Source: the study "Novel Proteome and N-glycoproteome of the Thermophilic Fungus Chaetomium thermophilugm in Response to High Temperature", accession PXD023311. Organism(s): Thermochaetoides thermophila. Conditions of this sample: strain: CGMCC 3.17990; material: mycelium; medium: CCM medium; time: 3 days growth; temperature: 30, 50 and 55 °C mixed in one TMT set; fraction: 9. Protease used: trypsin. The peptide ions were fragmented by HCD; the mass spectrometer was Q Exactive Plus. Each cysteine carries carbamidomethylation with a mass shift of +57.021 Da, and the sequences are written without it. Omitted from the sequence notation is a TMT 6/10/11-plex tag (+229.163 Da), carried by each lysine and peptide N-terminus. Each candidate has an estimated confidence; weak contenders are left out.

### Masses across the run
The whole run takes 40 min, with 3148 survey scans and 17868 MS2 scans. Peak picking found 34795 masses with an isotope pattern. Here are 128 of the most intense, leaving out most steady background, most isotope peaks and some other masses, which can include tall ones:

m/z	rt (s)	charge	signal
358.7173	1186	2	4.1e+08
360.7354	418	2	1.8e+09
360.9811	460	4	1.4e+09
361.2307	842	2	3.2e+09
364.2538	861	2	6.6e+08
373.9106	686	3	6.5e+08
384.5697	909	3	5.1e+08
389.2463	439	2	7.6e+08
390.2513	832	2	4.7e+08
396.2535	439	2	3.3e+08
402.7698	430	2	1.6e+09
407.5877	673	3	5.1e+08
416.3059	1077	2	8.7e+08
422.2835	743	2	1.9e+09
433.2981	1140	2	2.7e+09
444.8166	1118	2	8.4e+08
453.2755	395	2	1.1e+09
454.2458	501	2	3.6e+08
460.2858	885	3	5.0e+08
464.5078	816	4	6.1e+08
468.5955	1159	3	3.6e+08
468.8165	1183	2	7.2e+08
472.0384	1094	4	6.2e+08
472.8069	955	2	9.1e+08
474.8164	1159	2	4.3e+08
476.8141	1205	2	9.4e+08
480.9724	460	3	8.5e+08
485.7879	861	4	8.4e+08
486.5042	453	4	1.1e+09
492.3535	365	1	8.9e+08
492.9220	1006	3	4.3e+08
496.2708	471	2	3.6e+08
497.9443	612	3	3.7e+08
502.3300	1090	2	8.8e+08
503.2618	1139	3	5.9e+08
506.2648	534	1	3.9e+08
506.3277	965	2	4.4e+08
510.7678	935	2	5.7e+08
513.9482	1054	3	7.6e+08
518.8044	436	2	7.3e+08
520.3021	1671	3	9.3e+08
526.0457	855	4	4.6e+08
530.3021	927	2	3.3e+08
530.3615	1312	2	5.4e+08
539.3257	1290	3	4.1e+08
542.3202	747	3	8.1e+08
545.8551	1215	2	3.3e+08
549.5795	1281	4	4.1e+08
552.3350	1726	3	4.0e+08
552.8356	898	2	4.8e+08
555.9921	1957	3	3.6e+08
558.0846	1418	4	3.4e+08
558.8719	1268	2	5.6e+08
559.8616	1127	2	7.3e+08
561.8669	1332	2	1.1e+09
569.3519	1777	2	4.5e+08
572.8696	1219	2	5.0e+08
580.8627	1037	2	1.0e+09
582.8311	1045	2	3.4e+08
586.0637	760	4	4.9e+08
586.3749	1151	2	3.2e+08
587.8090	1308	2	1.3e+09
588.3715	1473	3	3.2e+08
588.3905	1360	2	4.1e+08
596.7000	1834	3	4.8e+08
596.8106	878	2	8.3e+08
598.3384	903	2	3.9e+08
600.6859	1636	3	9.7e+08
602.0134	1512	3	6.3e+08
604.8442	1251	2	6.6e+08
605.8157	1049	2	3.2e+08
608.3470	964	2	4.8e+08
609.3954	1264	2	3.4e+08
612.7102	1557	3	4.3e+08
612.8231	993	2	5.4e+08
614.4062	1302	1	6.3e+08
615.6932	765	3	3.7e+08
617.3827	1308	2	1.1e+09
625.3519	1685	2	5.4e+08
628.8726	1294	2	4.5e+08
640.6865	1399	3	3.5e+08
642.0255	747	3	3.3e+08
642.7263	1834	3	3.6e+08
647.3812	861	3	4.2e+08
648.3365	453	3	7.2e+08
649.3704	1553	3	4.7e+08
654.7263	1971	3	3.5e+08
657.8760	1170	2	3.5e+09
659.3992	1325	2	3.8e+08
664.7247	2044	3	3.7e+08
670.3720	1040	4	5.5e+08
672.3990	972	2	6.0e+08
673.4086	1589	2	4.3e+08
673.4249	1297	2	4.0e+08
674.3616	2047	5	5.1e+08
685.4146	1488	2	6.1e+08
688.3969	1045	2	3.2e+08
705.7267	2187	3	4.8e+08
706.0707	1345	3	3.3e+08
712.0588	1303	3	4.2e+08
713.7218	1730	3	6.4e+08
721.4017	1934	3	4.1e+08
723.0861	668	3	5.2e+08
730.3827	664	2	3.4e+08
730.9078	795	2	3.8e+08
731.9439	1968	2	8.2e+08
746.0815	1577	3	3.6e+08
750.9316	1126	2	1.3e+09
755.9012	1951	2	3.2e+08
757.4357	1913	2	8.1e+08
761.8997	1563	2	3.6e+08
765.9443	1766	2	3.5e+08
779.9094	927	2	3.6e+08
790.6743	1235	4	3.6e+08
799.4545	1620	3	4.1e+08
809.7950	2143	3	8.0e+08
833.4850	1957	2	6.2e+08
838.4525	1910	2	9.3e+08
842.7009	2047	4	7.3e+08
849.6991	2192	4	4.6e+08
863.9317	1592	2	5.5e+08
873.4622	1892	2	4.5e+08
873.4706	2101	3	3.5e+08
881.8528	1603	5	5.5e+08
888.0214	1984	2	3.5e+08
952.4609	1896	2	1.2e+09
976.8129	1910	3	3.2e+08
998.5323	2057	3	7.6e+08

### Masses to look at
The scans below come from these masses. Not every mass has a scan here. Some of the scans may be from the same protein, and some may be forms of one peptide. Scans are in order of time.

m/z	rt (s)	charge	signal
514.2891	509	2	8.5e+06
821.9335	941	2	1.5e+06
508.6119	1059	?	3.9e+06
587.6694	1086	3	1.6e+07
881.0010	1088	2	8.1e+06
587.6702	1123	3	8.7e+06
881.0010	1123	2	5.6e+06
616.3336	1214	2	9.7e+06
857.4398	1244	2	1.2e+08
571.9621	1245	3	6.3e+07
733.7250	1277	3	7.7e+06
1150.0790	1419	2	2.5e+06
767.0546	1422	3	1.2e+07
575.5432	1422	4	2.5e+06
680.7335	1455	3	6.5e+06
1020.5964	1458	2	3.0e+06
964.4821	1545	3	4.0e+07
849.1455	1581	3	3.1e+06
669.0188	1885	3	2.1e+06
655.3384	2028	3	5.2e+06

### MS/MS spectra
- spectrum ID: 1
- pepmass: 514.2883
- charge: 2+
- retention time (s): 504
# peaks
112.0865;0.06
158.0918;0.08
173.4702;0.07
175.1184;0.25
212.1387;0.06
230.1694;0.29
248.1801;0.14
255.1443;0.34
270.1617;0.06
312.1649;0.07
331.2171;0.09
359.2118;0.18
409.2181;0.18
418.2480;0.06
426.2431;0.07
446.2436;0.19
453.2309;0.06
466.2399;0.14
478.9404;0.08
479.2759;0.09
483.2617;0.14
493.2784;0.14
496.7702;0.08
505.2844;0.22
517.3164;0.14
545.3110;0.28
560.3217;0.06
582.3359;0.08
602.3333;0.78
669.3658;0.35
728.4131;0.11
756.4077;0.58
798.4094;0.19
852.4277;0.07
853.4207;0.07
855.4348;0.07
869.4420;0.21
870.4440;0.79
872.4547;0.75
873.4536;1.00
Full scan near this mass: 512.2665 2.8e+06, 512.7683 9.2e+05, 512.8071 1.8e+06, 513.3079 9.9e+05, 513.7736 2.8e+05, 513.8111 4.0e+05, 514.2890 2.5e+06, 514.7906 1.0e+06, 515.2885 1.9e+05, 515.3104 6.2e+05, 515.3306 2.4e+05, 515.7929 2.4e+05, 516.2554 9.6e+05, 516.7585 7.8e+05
Explained peaks:
- y1 +R, 175.1184
- y4 +PGP, 426.2431
- y5 +G, 483.2617
- y6 +V, 582.3359
- y7 +S, 669.3658
- b1 +E, 359.2118
- b2 +S, 446.2436
- b3 +V, 545.3110
- b4 +G, 602.3333
- b6 +PG, 756.4077
- y1-NH3, 158.0918
- y2-NH3, 255.1443
- y3-NH3, 312.1649
- y4-NH3, 409.2181
- y5-NH3, 466.2399
- a1, 331.2171
- a2, 418.2480
- a3, 517.3164
- a6, 728.4131
- precursor-H2O(2+), 505.2844
- imm R-NH3, 112.0865
- whole tag, 230.1694
Rank 1: ESVGPGPR - 0.99
From: mRNA-capping enzyme subunit beta (CTHT_0018180, G0S2R4, Chaetomium thermophilum)

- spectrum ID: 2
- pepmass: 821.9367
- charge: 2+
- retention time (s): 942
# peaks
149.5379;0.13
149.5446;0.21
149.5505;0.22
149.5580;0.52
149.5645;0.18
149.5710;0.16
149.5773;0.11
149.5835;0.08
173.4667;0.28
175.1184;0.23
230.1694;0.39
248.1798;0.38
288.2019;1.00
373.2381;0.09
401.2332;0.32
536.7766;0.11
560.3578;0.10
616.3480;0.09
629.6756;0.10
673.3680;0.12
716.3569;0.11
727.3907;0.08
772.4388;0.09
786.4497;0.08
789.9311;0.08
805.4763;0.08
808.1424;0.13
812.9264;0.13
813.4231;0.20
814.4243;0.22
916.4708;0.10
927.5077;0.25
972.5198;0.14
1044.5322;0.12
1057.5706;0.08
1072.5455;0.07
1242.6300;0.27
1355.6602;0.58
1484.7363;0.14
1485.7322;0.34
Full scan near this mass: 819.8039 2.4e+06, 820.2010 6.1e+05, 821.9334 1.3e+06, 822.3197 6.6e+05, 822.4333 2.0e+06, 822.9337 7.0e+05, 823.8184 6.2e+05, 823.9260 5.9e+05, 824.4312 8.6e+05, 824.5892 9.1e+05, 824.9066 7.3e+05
Explained peaks:
- y1 +R, 175.1184
- y2 +I, 288.2019
- y6, 716.3569
- y8 +SL, 916.4708
- y10 +GA, 1044.5322
- y12 +PT, 1242.6300
- b2 +GN, 401.2332
- b6, 727.3907
- b7 +S, 814.4243
- b8 +L, 927.5077
- b12, 1355.6602
- a2, 373.2381
- precursor-H2O(2+), 812.9264
- precursor-NH3(2+), 813.4231
- whole tag, 230.1694
Rank 1: GNPTGASLPESDIR - 0.90
From: Glutamate pyruvate transaminase (CTHT_0044020, G0S8Z8, Chaetomium thermophilum)

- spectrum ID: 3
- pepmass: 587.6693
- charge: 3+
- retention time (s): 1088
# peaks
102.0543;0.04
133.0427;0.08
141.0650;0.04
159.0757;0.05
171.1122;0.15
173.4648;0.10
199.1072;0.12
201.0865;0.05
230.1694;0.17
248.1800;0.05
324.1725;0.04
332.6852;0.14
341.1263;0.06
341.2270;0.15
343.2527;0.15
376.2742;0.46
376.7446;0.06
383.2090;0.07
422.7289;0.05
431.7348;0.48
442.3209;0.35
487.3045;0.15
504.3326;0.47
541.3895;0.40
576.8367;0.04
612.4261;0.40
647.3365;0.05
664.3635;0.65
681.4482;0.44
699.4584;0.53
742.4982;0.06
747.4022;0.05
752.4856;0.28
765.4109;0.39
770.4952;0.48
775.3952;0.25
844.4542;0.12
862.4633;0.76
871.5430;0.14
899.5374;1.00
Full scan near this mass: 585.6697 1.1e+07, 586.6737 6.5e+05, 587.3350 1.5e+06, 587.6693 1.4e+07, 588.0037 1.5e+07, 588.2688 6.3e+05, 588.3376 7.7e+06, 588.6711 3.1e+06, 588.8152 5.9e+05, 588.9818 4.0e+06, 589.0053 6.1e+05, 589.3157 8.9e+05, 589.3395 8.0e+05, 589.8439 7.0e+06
Explained peaks:
- y1 +K, 376.2742
- y2 +Q, 504.3326
- y3 +C, 664.3635
- y3(2+), 332.6852
- y4 +T, 765.4109
- y4(2+), 383.2090
- y5 +P, 862.4633
- y5(2+), 431.7348
- b1 +L, 343.2527
- b2 +V, 442.3209
- b3 +V, 541.3895
- b4 +A, 612.4261
- b5 +S, 699.4584
- b6 +A, 770.4952
- b7 +E, 899.5374
- y2-NH3, 487.3045
- y3-NH3, 647.3365
- y3-NH3(2+), 324.1725
- y4-H2O, 747.4022
- y5-H2O, 844.4542
- y5-H2O(2+), 422.7289
- b5-H2O, 681.4482
- b6-H2O, 752.4856
- a6, 742.4982
- a7, 871.5430
- int. AS-H2O, 141.0650
- int. AS, 159.0757
- int. VA, 171.1122
- int. PT, 199.1072
- int. AE, 201.0865
- imm E, 102.0543
- imm C(cam), 133.0427
- whole tag, 230.1694
Rank 1: LVVASAEPTCQK - 0.99
From: Bys1 family protein (CTHT_0027570, G0S763, Chaetomium thermophilum)

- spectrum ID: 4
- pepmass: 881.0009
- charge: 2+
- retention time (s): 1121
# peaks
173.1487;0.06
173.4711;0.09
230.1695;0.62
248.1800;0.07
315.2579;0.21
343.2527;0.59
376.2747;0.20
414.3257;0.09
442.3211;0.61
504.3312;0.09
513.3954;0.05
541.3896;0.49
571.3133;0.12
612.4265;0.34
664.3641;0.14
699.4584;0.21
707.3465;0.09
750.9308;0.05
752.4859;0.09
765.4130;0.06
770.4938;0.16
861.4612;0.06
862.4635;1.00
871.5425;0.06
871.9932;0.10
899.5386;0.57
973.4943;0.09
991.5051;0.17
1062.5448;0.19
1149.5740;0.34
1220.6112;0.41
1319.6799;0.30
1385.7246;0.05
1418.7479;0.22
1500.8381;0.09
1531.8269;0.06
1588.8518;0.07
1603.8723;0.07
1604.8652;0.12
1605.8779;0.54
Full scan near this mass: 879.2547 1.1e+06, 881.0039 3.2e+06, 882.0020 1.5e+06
Same neutral mass as scan 3, at another charge. Recurring here: that scan's b5, b6, b7, y1, y2, y3, y4 and y5.
Explained peaks:
- y1 +K, 376.2747
- y2 +Q, 504.3312
- y3 +C, 664.3641
- y4 +T, 765.4130
- y5 +P, 862.4635
- y6 +E, 991.5051
- y7 +A, 1062.5448
- y8 +S, 1149.5740
- y9 +A, 1220.6112
- y10 +V, 1319.6799
- y11 +V, 1418.7479
- b1 +L, 343.2527
- b2 +V, 442.3211
- b3 +V, 541.3896
- b4 +A, 612.4265
- b5 +S, 699.4584
- b6 +A, 770.4938
- b7 +E, 899.5386
- b11, 1385.7246
- y6-H2O, 973.4943
- b6-H2O, 752.4859
- a1, 315.2579
- a2, 414.3257
- a3, 513.3954
- a7, 871.5425
- precursor-H2O(2+), 871.9932
- whole tag, 230.1695
Rank 1: LVVASAEPTCQK - 0.99
From: Bys1 family protein (CTHT_0027570, G0S763, Chaetomium thermophilum)

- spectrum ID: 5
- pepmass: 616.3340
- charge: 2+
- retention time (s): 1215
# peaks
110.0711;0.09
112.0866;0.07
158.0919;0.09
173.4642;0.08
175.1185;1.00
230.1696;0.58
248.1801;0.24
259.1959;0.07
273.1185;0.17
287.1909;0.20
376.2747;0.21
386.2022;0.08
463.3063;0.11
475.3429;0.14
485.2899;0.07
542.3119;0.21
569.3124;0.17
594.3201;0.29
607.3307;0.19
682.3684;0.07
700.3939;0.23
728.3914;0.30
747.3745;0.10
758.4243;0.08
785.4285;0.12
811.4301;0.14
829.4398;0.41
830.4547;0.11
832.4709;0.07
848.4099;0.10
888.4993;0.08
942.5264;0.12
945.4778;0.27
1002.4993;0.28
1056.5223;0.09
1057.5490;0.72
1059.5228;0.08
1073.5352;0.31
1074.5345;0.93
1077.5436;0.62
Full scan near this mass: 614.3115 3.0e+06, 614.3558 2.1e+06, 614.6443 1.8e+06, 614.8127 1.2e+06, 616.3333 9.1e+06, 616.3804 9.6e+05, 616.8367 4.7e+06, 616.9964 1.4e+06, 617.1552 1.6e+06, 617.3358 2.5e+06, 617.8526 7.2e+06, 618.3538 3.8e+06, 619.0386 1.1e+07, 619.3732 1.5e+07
Explained peaks:
- y1 +R, 175.1185
- y6, 747.3745
- y8 +PT, 945.4778
- b1 +G, 287.1909
- b3 +PT, 485.2899
- b4 +G, 542.3119
- b5 +W, 728.3914
- b6 +T, 829.4398
- b7 +L, 942.5264
- b8 +D, 1057.5490
- y1-NH3, 158.0919
- y2-NH3, 273.1185
- y3-NH3, 386.2022
- b6-H2O, 811.4301
- a1, 259.1959
- a5, 700.3939
- precursor-H2O(2+), 607.3307
- imm R-NH3, 112.0866
- whole tag, 230.1696
Rank 1: GPTGWTLDR - 0.99
From: WD40 repeat-containing protein (CTHT_0054880, G0SBV0, Chaetomium thermophilum)

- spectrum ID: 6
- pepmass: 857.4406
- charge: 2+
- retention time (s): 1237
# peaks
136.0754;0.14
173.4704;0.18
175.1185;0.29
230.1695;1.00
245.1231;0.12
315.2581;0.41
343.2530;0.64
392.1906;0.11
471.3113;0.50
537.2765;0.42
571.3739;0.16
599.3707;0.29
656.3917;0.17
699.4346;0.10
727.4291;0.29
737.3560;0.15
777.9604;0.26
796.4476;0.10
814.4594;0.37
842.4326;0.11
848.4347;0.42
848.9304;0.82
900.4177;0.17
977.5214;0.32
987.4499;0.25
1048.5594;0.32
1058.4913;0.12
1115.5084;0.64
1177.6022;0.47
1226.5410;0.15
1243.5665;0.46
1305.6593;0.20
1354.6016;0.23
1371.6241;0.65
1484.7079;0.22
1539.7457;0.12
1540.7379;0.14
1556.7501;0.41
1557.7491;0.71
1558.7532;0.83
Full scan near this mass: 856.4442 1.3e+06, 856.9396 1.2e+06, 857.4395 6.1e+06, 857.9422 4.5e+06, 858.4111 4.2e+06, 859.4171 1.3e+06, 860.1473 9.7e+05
Explained peaks:
- y1 +R, 175.1185
- y4 +QFS, 537.2765
- y6 +AE, 737.3560
- y7 +Y, 900.4177
- y8 +S, 987.4499
- y9 +A, 1058.4913
- y10 +G, 1115.5084
- y11 +Q, 1243.5665
- y12 +Q, 1371.6241
- b1 +L, 343.2530
- b2 +Q, 471.3113
- b3 +Q, 599.3707
- b4 +G, 656.3917
- b5 +A, 727.4291
- b6 +S, 814.4594
- b7 +Y, 977.5214
- b8 +A, 1048.5594
- b9 +E, 1177.6022
- b10 +Q, 1305.6593
- y2-NH3, 245.1231
- y3-NH3, 392.1906
- y11-NH3, 1226.5410
- y12-NH3, 1354.6016
- b6-H2O, 796.4476
- a1, 315.2581
- a3, 571.3739
- a5, 699.4346
- precursor-H2O(2+), 848.4347
- precursor-NH3(2+), 848.9304
- imm Y, 136.0754
- whole tag, 230.1695
Rank 1: LQQGASYAEQFSR - 0.99
From: Bys1 family protein (CTHT_0027570, G0S763, Chaetomium thermophilum)

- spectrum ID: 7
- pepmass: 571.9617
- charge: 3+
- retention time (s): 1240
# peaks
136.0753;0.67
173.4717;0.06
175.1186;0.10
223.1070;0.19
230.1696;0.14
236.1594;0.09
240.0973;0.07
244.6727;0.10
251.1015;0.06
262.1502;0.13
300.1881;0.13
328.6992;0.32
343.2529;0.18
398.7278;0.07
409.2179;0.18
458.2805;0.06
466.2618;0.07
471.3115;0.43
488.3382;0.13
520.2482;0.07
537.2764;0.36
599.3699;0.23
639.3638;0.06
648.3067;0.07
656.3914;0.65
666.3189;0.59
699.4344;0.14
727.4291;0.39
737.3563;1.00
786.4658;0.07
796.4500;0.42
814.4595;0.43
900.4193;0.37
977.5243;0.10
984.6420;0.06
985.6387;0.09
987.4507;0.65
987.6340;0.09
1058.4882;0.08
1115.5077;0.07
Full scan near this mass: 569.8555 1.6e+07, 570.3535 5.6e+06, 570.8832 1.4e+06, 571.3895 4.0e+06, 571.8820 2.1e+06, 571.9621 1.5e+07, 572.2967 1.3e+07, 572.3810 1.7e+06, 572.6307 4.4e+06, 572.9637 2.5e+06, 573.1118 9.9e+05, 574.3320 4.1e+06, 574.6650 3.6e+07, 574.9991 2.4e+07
The same neutral mass as scan 6, in a different charge state and at about the same time. Recurring here: scan 6's b7, y1, y4, y6, y7, y8, y9 and y10.
Explained peaks:
- y1 +R, 175.1186
- y2 +S, 262.1502
- y3 +F, 409.2179
- y4 +Q, 537.2764
- y5 +E, 666.3189
- y6 +A, 737.3563
- y7 +Y, 900.4193
- y8 +S, 987.4507
- y9 +A, 1058.4882
- y10 +G, 1115.5077
- b1 +L, 343.2529
- b2 +Q, 471.3115
- b3 +Q, 599.3699
- b4 +G, 656.3914
- b5 +A, 727.4291
- b6 +S, 814.4595
- b7 +Y, 977.5243
- y4-NH3, 520.2482
- y5-H2O, 648.3067
- b4-NH3, 639.3638
- b6-H2O, 796.4500
- a5, 699.4344
- a6, 786.4658
- int. SY-CO, 223.1070
- int. SY, 251.1015
- imm Y, 136.0753
- whole tag, 230.1696
Rank 1: LQQGASYAEQFSR - 0.99
From: Bys1 family protein (CTHT_0027570, G0S763, Chaetomium thermophilum)

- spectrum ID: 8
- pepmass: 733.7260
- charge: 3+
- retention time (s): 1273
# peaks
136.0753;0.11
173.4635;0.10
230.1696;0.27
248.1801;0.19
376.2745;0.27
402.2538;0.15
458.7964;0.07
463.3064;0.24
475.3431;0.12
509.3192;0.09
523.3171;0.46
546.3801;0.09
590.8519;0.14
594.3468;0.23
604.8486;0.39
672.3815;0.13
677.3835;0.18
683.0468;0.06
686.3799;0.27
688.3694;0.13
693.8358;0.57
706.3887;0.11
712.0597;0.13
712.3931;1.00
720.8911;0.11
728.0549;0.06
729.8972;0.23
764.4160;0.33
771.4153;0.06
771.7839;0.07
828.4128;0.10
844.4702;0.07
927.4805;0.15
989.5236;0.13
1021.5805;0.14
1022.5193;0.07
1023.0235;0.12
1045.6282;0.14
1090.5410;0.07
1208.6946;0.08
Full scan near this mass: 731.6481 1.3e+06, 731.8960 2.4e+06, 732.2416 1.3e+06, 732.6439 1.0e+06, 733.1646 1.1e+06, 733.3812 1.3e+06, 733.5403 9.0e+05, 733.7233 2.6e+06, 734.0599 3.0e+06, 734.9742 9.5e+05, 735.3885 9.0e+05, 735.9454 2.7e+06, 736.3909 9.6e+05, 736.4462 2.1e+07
Explained peaks:
- y1 +K, 376.2745
- y2 +S, 463.3064
- y3 +M, 594.3468
- y5 +SM[+15.9949], 828.4128
- b3(2+) +KSE, 402.2538
- b4(2+) +L, 458.7964
- b5 +E, 1045.6282
- b5(2+), 523.3171
- b6 +Y, 1208.6946
- b6(2+), 604.8486
- b7(2+) +Y, 686.3799
- b8(2+) +S, 729.8972
- y4-CH4SO, 677.3835
- y5-CH4SO, 764.4160
- y6-CH4SO, 927.4805
- y7-CH4SO, 1090.5410
- b8-H2O(2+), 720.8911
- precursor-CH4SO(3+), 712.3931
- precursor-NH3(3+), 728.0549
- imm Y, 136.0753
- whole tag, 230.1696
Rank 1: KSELEYYSM[+15.9949]MSK - 0.95
From: 60S ribosomal protein l30-like protein (CTHT_0063820, G0SEI0, Chaetomium thermophilum)

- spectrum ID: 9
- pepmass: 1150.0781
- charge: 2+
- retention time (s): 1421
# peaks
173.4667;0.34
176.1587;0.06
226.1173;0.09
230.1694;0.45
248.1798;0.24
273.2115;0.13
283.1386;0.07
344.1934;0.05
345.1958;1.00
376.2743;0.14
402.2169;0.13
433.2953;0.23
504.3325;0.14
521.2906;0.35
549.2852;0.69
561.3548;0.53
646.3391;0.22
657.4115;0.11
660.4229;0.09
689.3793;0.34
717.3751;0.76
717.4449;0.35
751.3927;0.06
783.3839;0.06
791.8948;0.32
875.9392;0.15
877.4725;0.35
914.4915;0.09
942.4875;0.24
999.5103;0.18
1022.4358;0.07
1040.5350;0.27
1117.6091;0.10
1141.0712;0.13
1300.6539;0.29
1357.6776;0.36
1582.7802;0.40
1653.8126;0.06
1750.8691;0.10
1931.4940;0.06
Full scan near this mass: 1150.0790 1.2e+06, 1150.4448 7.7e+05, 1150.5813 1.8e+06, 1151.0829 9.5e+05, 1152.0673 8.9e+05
Explained peaks:
- y1 +K, 376.2743
- y2 +G, 433.2953
- y3 +A, 504.3325
- y4 +G, 561.3548
- y5 +V, 660.4229
- y6 +G, 717.4449
- y7 +C, 877.4725
- y8 +Y, 1040.5350
- y10 +PY, 1300.6539
- y11 +G, 1357.6776
- y13 +PQ, 1582.7802
- y13(2+), 791.8948
- y14 +A, 1653.8126
- y15 +P, 1750.8691
- y15(2+), 875.9392
- b1 +N[+0.9840], 345.1958
- b2 +G, 402.2169
- b3 +F, 549.2852
- b4 +P, 646.3391
- b5 +A, 717.3751
- b7 +PQ, 942.4875
- b8 +G, 999.5103
- y13-NH3(2+), 783.3839
- a3, 521.2906
- a5, 689.3793
- a7, 914.4915
- precursor-H2O(2+), 1141.0712
- int. PQ, 226.1173
- int. PQG, 283.1386
- whole tag, 230.1694
Rank 1: N[+0.9840]GFPAPQGPYYCGVGAGK - 0.99
From: Glutamine synthetase (CTHT_0062540, G0SE59, Chaetomium thermophilum)

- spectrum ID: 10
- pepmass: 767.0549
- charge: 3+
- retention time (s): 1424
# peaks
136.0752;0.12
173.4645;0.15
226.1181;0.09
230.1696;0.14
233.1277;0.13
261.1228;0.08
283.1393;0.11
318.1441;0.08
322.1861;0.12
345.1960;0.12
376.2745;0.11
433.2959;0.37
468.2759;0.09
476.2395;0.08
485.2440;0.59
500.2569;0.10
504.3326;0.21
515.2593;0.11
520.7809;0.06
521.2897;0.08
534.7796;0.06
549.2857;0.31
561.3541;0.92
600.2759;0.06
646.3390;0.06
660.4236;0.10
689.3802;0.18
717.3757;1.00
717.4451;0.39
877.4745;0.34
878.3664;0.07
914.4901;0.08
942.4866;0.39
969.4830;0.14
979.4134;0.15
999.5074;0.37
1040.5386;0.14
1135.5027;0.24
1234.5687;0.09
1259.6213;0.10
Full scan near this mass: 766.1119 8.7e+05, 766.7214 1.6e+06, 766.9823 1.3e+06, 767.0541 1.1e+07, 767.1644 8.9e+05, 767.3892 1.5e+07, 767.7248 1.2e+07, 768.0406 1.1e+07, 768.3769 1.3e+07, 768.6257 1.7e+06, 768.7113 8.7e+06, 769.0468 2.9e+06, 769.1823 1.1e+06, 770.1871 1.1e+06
The same neutral mass as scan 9, at another charge and at about the same time. Recurring here: scan 9's y1, y2, y3, y4, y5, y6, y7 and y8.
Explained peaks:
- y1 +K, 376.2745
- y2 +G, 433.2959
- y3 +A, 504.3326
- y4 +G, 561.3541
- y5 +V, 660.4236
- y6 +G, 717.4451
- y7 +C, 877.4745
- y8 +Y, 1040.5386
- b1 +N[+0.9840], 345.1960
- b3 +GF, 549.2857
- b4 +P, 646.3390
- b5 +A, 717.3757
- b7 +PQ, 942.4866
- b8 +G, 999.5074
- b10 +PY, 1259.6213
- a3, 521.2897
- a5, 689.3802
- a7, 914.4901
- int. PQ, 226.1181
- int. PY-CO, 233.1277
- int. PY, 261.1228
- int. PQG, 283.1393
- int. GPY, 318.1441
- imm Y, 136.0752
- whole tag, 230.1696
Rank 1: N[+0.9840]GFPAPQGPYYCGVGAGK - 0.99
From: Glutamine synthetase (CTHT_0062540, G0SE59, Chaetomium thermophilum)

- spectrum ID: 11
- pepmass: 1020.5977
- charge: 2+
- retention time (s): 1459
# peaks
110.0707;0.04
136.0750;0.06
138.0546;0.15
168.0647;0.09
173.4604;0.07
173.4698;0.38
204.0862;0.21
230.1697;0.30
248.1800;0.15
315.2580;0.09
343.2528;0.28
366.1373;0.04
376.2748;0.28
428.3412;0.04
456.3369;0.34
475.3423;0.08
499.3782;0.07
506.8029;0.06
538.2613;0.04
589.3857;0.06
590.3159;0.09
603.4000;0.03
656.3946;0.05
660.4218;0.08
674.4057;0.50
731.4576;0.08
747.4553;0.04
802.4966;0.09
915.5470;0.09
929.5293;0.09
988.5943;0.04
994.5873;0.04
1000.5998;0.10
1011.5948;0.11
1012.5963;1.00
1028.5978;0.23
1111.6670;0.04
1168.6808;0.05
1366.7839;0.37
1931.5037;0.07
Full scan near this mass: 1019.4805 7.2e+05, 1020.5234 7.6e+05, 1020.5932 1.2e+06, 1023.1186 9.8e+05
Explained peaks:
- y1 +K, 376.2748
- y2 +V, 475.3423
- y3 +Q, 603.4000
- y5 +GS, 747.4553
- y7 +PA, 915.5470
- y8 +P, 1012.5963
- y8(2+), 506.8029
- y9 +V, 1111.6670
- y10 +G, 1168.6808
- y12 +PT, 1366.7839
- b1 +I, 343.2528
- b2 +I, 456.3369
- b3 +W[+31.9898], 674.4057
- b6 +PTG, 929.5293
- b7 +V, 1028.5978
- y8-H2O, 994.5873
- b3-H2O, 656.3946
- a1, 315.2580
- a2, 428.3412
- a7, 1000.5998
- precursor-H2O(2+), 1011.5948
- int. PPAGSQ, 538.2613
- whole tag, 230.1697
Rank 1: IIW[+31.9898]PTGVPPAGSQVK - 0.90
From: Bys1 family protein (CTHT_0027570, G0S763, Chaetomium thermophilum)

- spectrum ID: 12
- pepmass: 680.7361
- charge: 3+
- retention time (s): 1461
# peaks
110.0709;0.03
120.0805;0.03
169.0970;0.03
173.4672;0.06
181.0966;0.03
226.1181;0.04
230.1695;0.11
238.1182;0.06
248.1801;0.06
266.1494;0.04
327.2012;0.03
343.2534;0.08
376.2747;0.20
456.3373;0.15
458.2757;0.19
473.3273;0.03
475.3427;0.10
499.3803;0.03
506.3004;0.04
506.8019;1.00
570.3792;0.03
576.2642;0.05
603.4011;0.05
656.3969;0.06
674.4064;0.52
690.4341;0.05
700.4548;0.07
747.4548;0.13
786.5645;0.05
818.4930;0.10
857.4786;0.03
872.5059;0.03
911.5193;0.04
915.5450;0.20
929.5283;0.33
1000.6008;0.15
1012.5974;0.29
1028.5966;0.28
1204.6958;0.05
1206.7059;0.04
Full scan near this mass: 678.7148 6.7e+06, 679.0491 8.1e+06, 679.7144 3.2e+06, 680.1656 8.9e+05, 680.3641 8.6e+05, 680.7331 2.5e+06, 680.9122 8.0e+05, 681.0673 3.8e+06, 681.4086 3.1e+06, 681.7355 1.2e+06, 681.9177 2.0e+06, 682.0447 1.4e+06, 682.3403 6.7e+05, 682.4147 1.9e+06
Same neutral mass as scan 11, in a different charge state and at about the same time. Shared peaks include scan 11's b7, y1, y2, y3, y5, y7, y8 and y8(2+).
Explained peaks:
- y1 +K, 376.2747
- y2 +V, 475.3427
- y3 +Q, 603.4011
- y4 +S, 690.4341
- y5 +G, 747.4548
- y6 +A, 818.4930
- y7 +P, 915.5450
- y7(2+), 458.2757
- y8 +P, 1012.5974
- y8(2+), 506.8019
- b1 +I, 343.2534
- b2 +I, 456.3373
- b3 +W[+31.9898], 674.4064
- b5 +PT, 872.5059
- b6 +G, 929.5283
- b7 +V, 1028.5966
- b3-H2O, 656.3969
- b6-H2O, 911.5193
- b9-H2O, 1204.6958
- a7, 1000.6008
- int. PA, 169.0970
- int. PAG, 226.1181
- int. PPA, 266.1494
- whole tag, 230.1695
Rank 1: IIW[+31.9898]PTGVPPAGSQVK - 0.90
From: Bys1 family protein (CTHT_0027570, G0S763, Chaetomium thermophilum)

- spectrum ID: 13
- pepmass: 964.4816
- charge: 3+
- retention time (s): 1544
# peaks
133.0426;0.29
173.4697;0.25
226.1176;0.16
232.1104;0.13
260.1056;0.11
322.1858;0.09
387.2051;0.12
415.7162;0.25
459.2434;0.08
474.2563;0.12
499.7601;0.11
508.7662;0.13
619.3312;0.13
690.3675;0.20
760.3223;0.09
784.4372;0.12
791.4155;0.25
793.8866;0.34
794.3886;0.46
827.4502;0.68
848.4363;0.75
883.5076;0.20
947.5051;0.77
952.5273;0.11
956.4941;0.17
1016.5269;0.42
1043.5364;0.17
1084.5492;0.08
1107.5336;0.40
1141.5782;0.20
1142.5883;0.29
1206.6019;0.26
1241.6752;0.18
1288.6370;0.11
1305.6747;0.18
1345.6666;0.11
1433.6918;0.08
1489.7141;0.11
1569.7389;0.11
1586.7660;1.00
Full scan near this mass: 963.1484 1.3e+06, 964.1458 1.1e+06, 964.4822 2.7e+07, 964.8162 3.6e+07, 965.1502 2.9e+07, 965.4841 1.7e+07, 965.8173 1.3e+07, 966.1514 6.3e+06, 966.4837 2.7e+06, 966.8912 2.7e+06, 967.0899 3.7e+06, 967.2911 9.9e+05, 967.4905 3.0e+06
Explained peaks:
- y2 +FR, 322.1858
- y3 +H, 459.2434
- y7, 827.4502
- y8 +E, 956.4941
- y9 +Q, 1084.5492
- y10 +G, 1141.5782
- y11 +F, 1288.6370
- y12 +G, 1345.6666
- y14 +GS, 1489.7141
- y15 +P, 1586.7660
- y15(2+), 793.8866
- b3 +M[+15.9949]LE, 619.3312
- b4 +A, 690.3675
- b5 +T, 791.4155
- b6 +G, 848.4363
- b7 +V, 947.5051
- b8 +C, 1107.5336
- b9 +V, 1206.6019
- b10 +V, 1305.6747
- y15-NH3, 1569.7389
- b6-CH4SO, 784.4372
- b7-CH4SO, 883.5076
- b8-CH4SO, 1043.5364
- b10-CH4SO, 1241.6752
- int. VC-CO, 232.1104
- int. VC, 260.1056
- imm C(cam), 133.0426
- y15(2+) isotope, 794.3886
Rank 1: M[+15.9949]LEATGVCVVPGSGFGQEPGTLHFR - 0.99
From: Glutamate pyruvate transaminase (CTHT_0044020, G0S8Z8, Chaetomium thermophilum)

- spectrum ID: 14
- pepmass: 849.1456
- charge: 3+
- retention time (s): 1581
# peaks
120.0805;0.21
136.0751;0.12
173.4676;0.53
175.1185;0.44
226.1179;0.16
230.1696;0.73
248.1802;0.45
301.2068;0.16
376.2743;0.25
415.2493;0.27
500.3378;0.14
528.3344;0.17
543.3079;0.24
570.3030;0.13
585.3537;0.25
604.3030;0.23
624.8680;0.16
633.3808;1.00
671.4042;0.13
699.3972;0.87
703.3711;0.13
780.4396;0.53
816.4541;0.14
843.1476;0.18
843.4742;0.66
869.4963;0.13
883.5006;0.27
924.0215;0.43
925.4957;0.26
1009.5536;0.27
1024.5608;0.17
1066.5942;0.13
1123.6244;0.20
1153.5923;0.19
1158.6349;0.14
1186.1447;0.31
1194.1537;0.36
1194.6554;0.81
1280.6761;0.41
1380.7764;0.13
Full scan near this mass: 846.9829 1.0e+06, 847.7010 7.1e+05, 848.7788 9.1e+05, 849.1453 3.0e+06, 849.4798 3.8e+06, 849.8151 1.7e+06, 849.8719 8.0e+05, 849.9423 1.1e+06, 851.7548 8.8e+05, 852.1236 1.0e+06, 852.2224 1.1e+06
Explained peaks:
- y1 +R, 175.1185
- y4 +TFF, 570.3030
- y6 +PI, 780.4396
- y8(2+) +QK, 633.3808
- y9 +D, 1380.7764
- y13(2+), 924.0215
- y15(2+) +GN, 1009.5536
- b1 +A, 301.2068
- b2 +N, 415.2493
- b3 +I, 528.3344
- b4 +G, 585.3537
- b5 +N, 699.3972
- b10, 1280.6761
- b12(2+) +QK, 883.5006
- y8-NH3(2+), 624.8680
- a3, 500.3378
- a5, 671.4042
- precursor-H2O(3+), 843.1476
- precursor-NH3(3+), 843.4742
- int. PQ, 226.1179
- imm F, 120.0805
- whole tag, 230.1696
Rank 1: ANIGNPQQLDQKPITFFR - 0.99
From: Glutamate pyruvate transaminase (CTHT_0044020, G0S8Z8, Chaetomium thermophilum)

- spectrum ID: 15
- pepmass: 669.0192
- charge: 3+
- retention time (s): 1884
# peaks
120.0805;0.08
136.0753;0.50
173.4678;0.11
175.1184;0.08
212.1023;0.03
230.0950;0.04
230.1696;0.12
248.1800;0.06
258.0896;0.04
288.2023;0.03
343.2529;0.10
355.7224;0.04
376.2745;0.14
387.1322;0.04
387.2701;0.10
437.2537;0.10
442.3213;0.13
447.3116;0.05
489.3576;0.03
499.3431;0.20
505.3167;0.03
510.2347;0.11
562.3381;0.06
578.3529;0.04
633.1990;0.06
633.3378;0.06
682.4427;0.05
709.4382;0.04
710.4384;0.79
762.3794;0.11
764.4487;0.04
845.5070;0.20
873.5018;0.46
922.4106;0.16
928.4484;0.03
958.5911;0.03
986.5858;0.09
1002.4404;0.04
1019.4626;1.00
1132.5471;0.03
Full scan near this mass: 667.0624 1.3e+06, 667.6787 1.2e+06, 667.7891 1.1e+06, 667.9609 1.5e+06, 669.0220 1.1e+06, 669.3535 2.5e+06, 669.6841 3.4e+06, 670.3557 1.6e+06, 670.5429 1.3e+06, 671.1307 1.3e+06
Explained peaks:
- y1 +R, 175.1184
- y2 +L, 288.2023
- y3 +V, 387.2701
- y5 +MD, 633.3378
- y6 +E, 762.3794
- y7 +C, 922.4106
- y8 +P, 1019.4626
- y8(2+), 510.2347
- y9 +L, 1132.5471
- b1 +I, 343.2529
- b2 +V, 442.3213
- b3 +G, 499.3431
- b5 +PN, 710.4384
- b6 +Y, 873.5018
- b7 +L, 986.5858
- y8-NH3, 1002.4404
- a5, 682.4427
- a6, 845.5070
- a7, 958.5911
- int. PN, 212.1023
- int. PC-CO, 230.0950
- int. PC, 258.0896
- int. PCE, 387.1322
- int. PCEMD, 633.1990
- imm Y, 136.0753
- whole tag, 230.1696
Rank 1: IVGPNYLPCEMDVLR - 0.99
From: Guanine nucleotide-binding protein alpha-3 subunit (CTHT_0039140, G0S3W7, Chaetomium thermophilum)

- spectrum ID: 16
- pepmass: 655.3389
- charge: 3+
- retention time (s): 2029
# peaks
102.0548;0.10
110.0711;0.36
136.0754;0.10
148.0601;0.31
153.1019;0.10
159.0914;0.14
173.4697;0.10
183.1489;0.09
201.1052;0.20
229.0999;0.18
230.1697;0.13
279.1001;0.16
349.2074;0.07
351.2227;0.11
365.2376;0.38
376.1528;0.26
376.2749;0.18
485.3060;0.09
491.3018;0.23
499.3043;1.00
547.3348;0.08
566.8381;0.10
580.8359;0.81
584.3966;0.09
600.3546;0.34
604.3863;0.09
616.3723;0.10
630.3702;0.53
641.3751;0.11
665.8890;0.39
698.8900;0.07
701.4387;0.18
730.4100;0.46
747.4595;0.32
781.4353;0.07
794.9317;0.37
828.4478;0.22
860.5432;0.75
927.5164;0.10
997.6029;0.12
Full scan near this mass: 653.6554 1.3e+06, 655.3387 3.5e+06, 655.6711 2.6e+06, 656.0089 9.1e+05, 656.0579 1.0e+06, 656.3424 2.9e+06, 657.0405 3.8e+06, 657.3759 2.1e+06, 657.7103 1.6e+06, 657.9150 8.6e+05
Explained peaks:
- y1 +E, 148.0601
- y2 +M, 279.1001
- y3 +P, 376.1528
- b4, 584.3966
- b5 +Y, 747.4595
- b6 +L, 860.5432
- b7 +H, 997.6029
- b7(2+), 499.3043
- b8(2+) +Y, 580.8359
- b9(2+) +V, 630.3702
- b10(2+) +A, 665.8890
- b11(2+) +E, 730.4100
- b12(2+) +E, 794.9317
- int. PM-CO, 201.1052
- int. PM, 229.0999
- imm E, 102.0548
- imm H, 110.0711
- imm Y, 136.0754
- whole tag, 230.1697
Rank 1: LLGAYLHYVAEEPME - 0.99
From: Glutamate carboxypeptidase-like protein (CTHT_0040340, G0S9Y6, Chaetomium thermophilum)

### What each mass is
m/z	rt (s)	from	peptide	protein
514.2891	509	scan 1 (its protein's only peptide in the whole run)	ESVGPGPR	mRNA-capping enzyme subunit beta (G0S2R4) (rests on one peptide)
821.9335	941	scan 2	GNPTGASLPESDIR	Glutamate pyruvate transaminase (G0S8Z8)
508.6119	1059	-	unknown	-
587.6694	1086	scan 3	LVVASAEPTCQK	Bys1 family protein (G0S763)
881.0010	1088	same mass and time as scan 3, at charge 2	LVVASAEPTCQK	Bys1 family protein (G0S763)
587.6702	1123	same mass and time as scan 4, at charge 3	LVVASAEPTCQK	Bys1 family protein (G0S763)
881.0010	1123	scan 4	LVVASAEPTCQK	Bys1 family protein (G0S763)
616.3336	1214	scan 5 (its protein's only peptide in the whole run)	GPTGWTLDR	WD40 repeat-containing protein (G0SBV0) (rests on one peptide)
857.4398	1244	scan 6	LQQGASYAEQFSR	Bys1 family protein (G0S763)
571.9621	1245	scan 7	LQQGASYAEQFSR	Bys1 family protein (G0S763)
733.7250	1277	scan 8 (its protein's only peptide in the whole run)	KSELEYYSM[+15.9949]MSK	60S ribosomal protein l30-like protein (G0SEI0) (rests on one peptide)
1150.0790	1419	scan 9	N[+0.9840]GFPAPQGPYYCGVGAGK	Glutamine synthetase (G0SE59)
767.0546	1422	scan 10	N[+0.9840]GFPAPQGPYYCGVGAGK	Glutamine synthetase (G0SE59)
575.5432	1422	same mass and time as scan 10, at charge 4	N[+0.9840]GFPAPQGPYYCGVGAGK	Glutamine synthetase (G0SE59)
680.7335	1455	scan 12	IIW[+31.9898]PTGVPPAGSQVK	Bys1 family protein (G0S763)
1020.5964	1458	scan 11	IIW[+31.9898]PTGVPPAGSQVK	Bys1 family protein (G0S763)
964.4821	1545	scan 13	M[+15.9949]LEATGVCVVPGSGFGQEPGTLHFR	Glutamate pyruvate transaminase (G0S8Z8)
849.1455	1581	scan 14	ANIGNPQQLDQKPITFFR	Glutamate pyruvate transaminase (G0S8Z8)
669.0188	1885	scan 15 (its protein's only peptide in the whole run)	IVGPNYLPCEMDVLR	Guanine nucleotide-binding protein alpha-3 subunit (G0S3W7) (rests on one peptide)
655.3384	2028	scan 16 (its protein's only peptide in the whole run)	LLGAYLHYVAEEPME	Glutamate carboxypeptidase-like protein (G0S9Y6) (rests on one peptide)

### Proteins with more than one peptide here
- Scans 2, 13 and 14: 3 peptides of Glutamate pyruvate transaminase (CTHT_0044020, G0S8Z8, Chaetomium thermophilum). These scans cover residues 57-74, 236-249 and 437-461 of its 488 residues.
- Scans 3, 4, 6, 7, 11 and 12: 3 peptides of Bys1 family protein (CTHT_0027570, G0S763, Chaetomium thermophilum). These scans cover residues 48-60 and 114-140 of its 155 residues.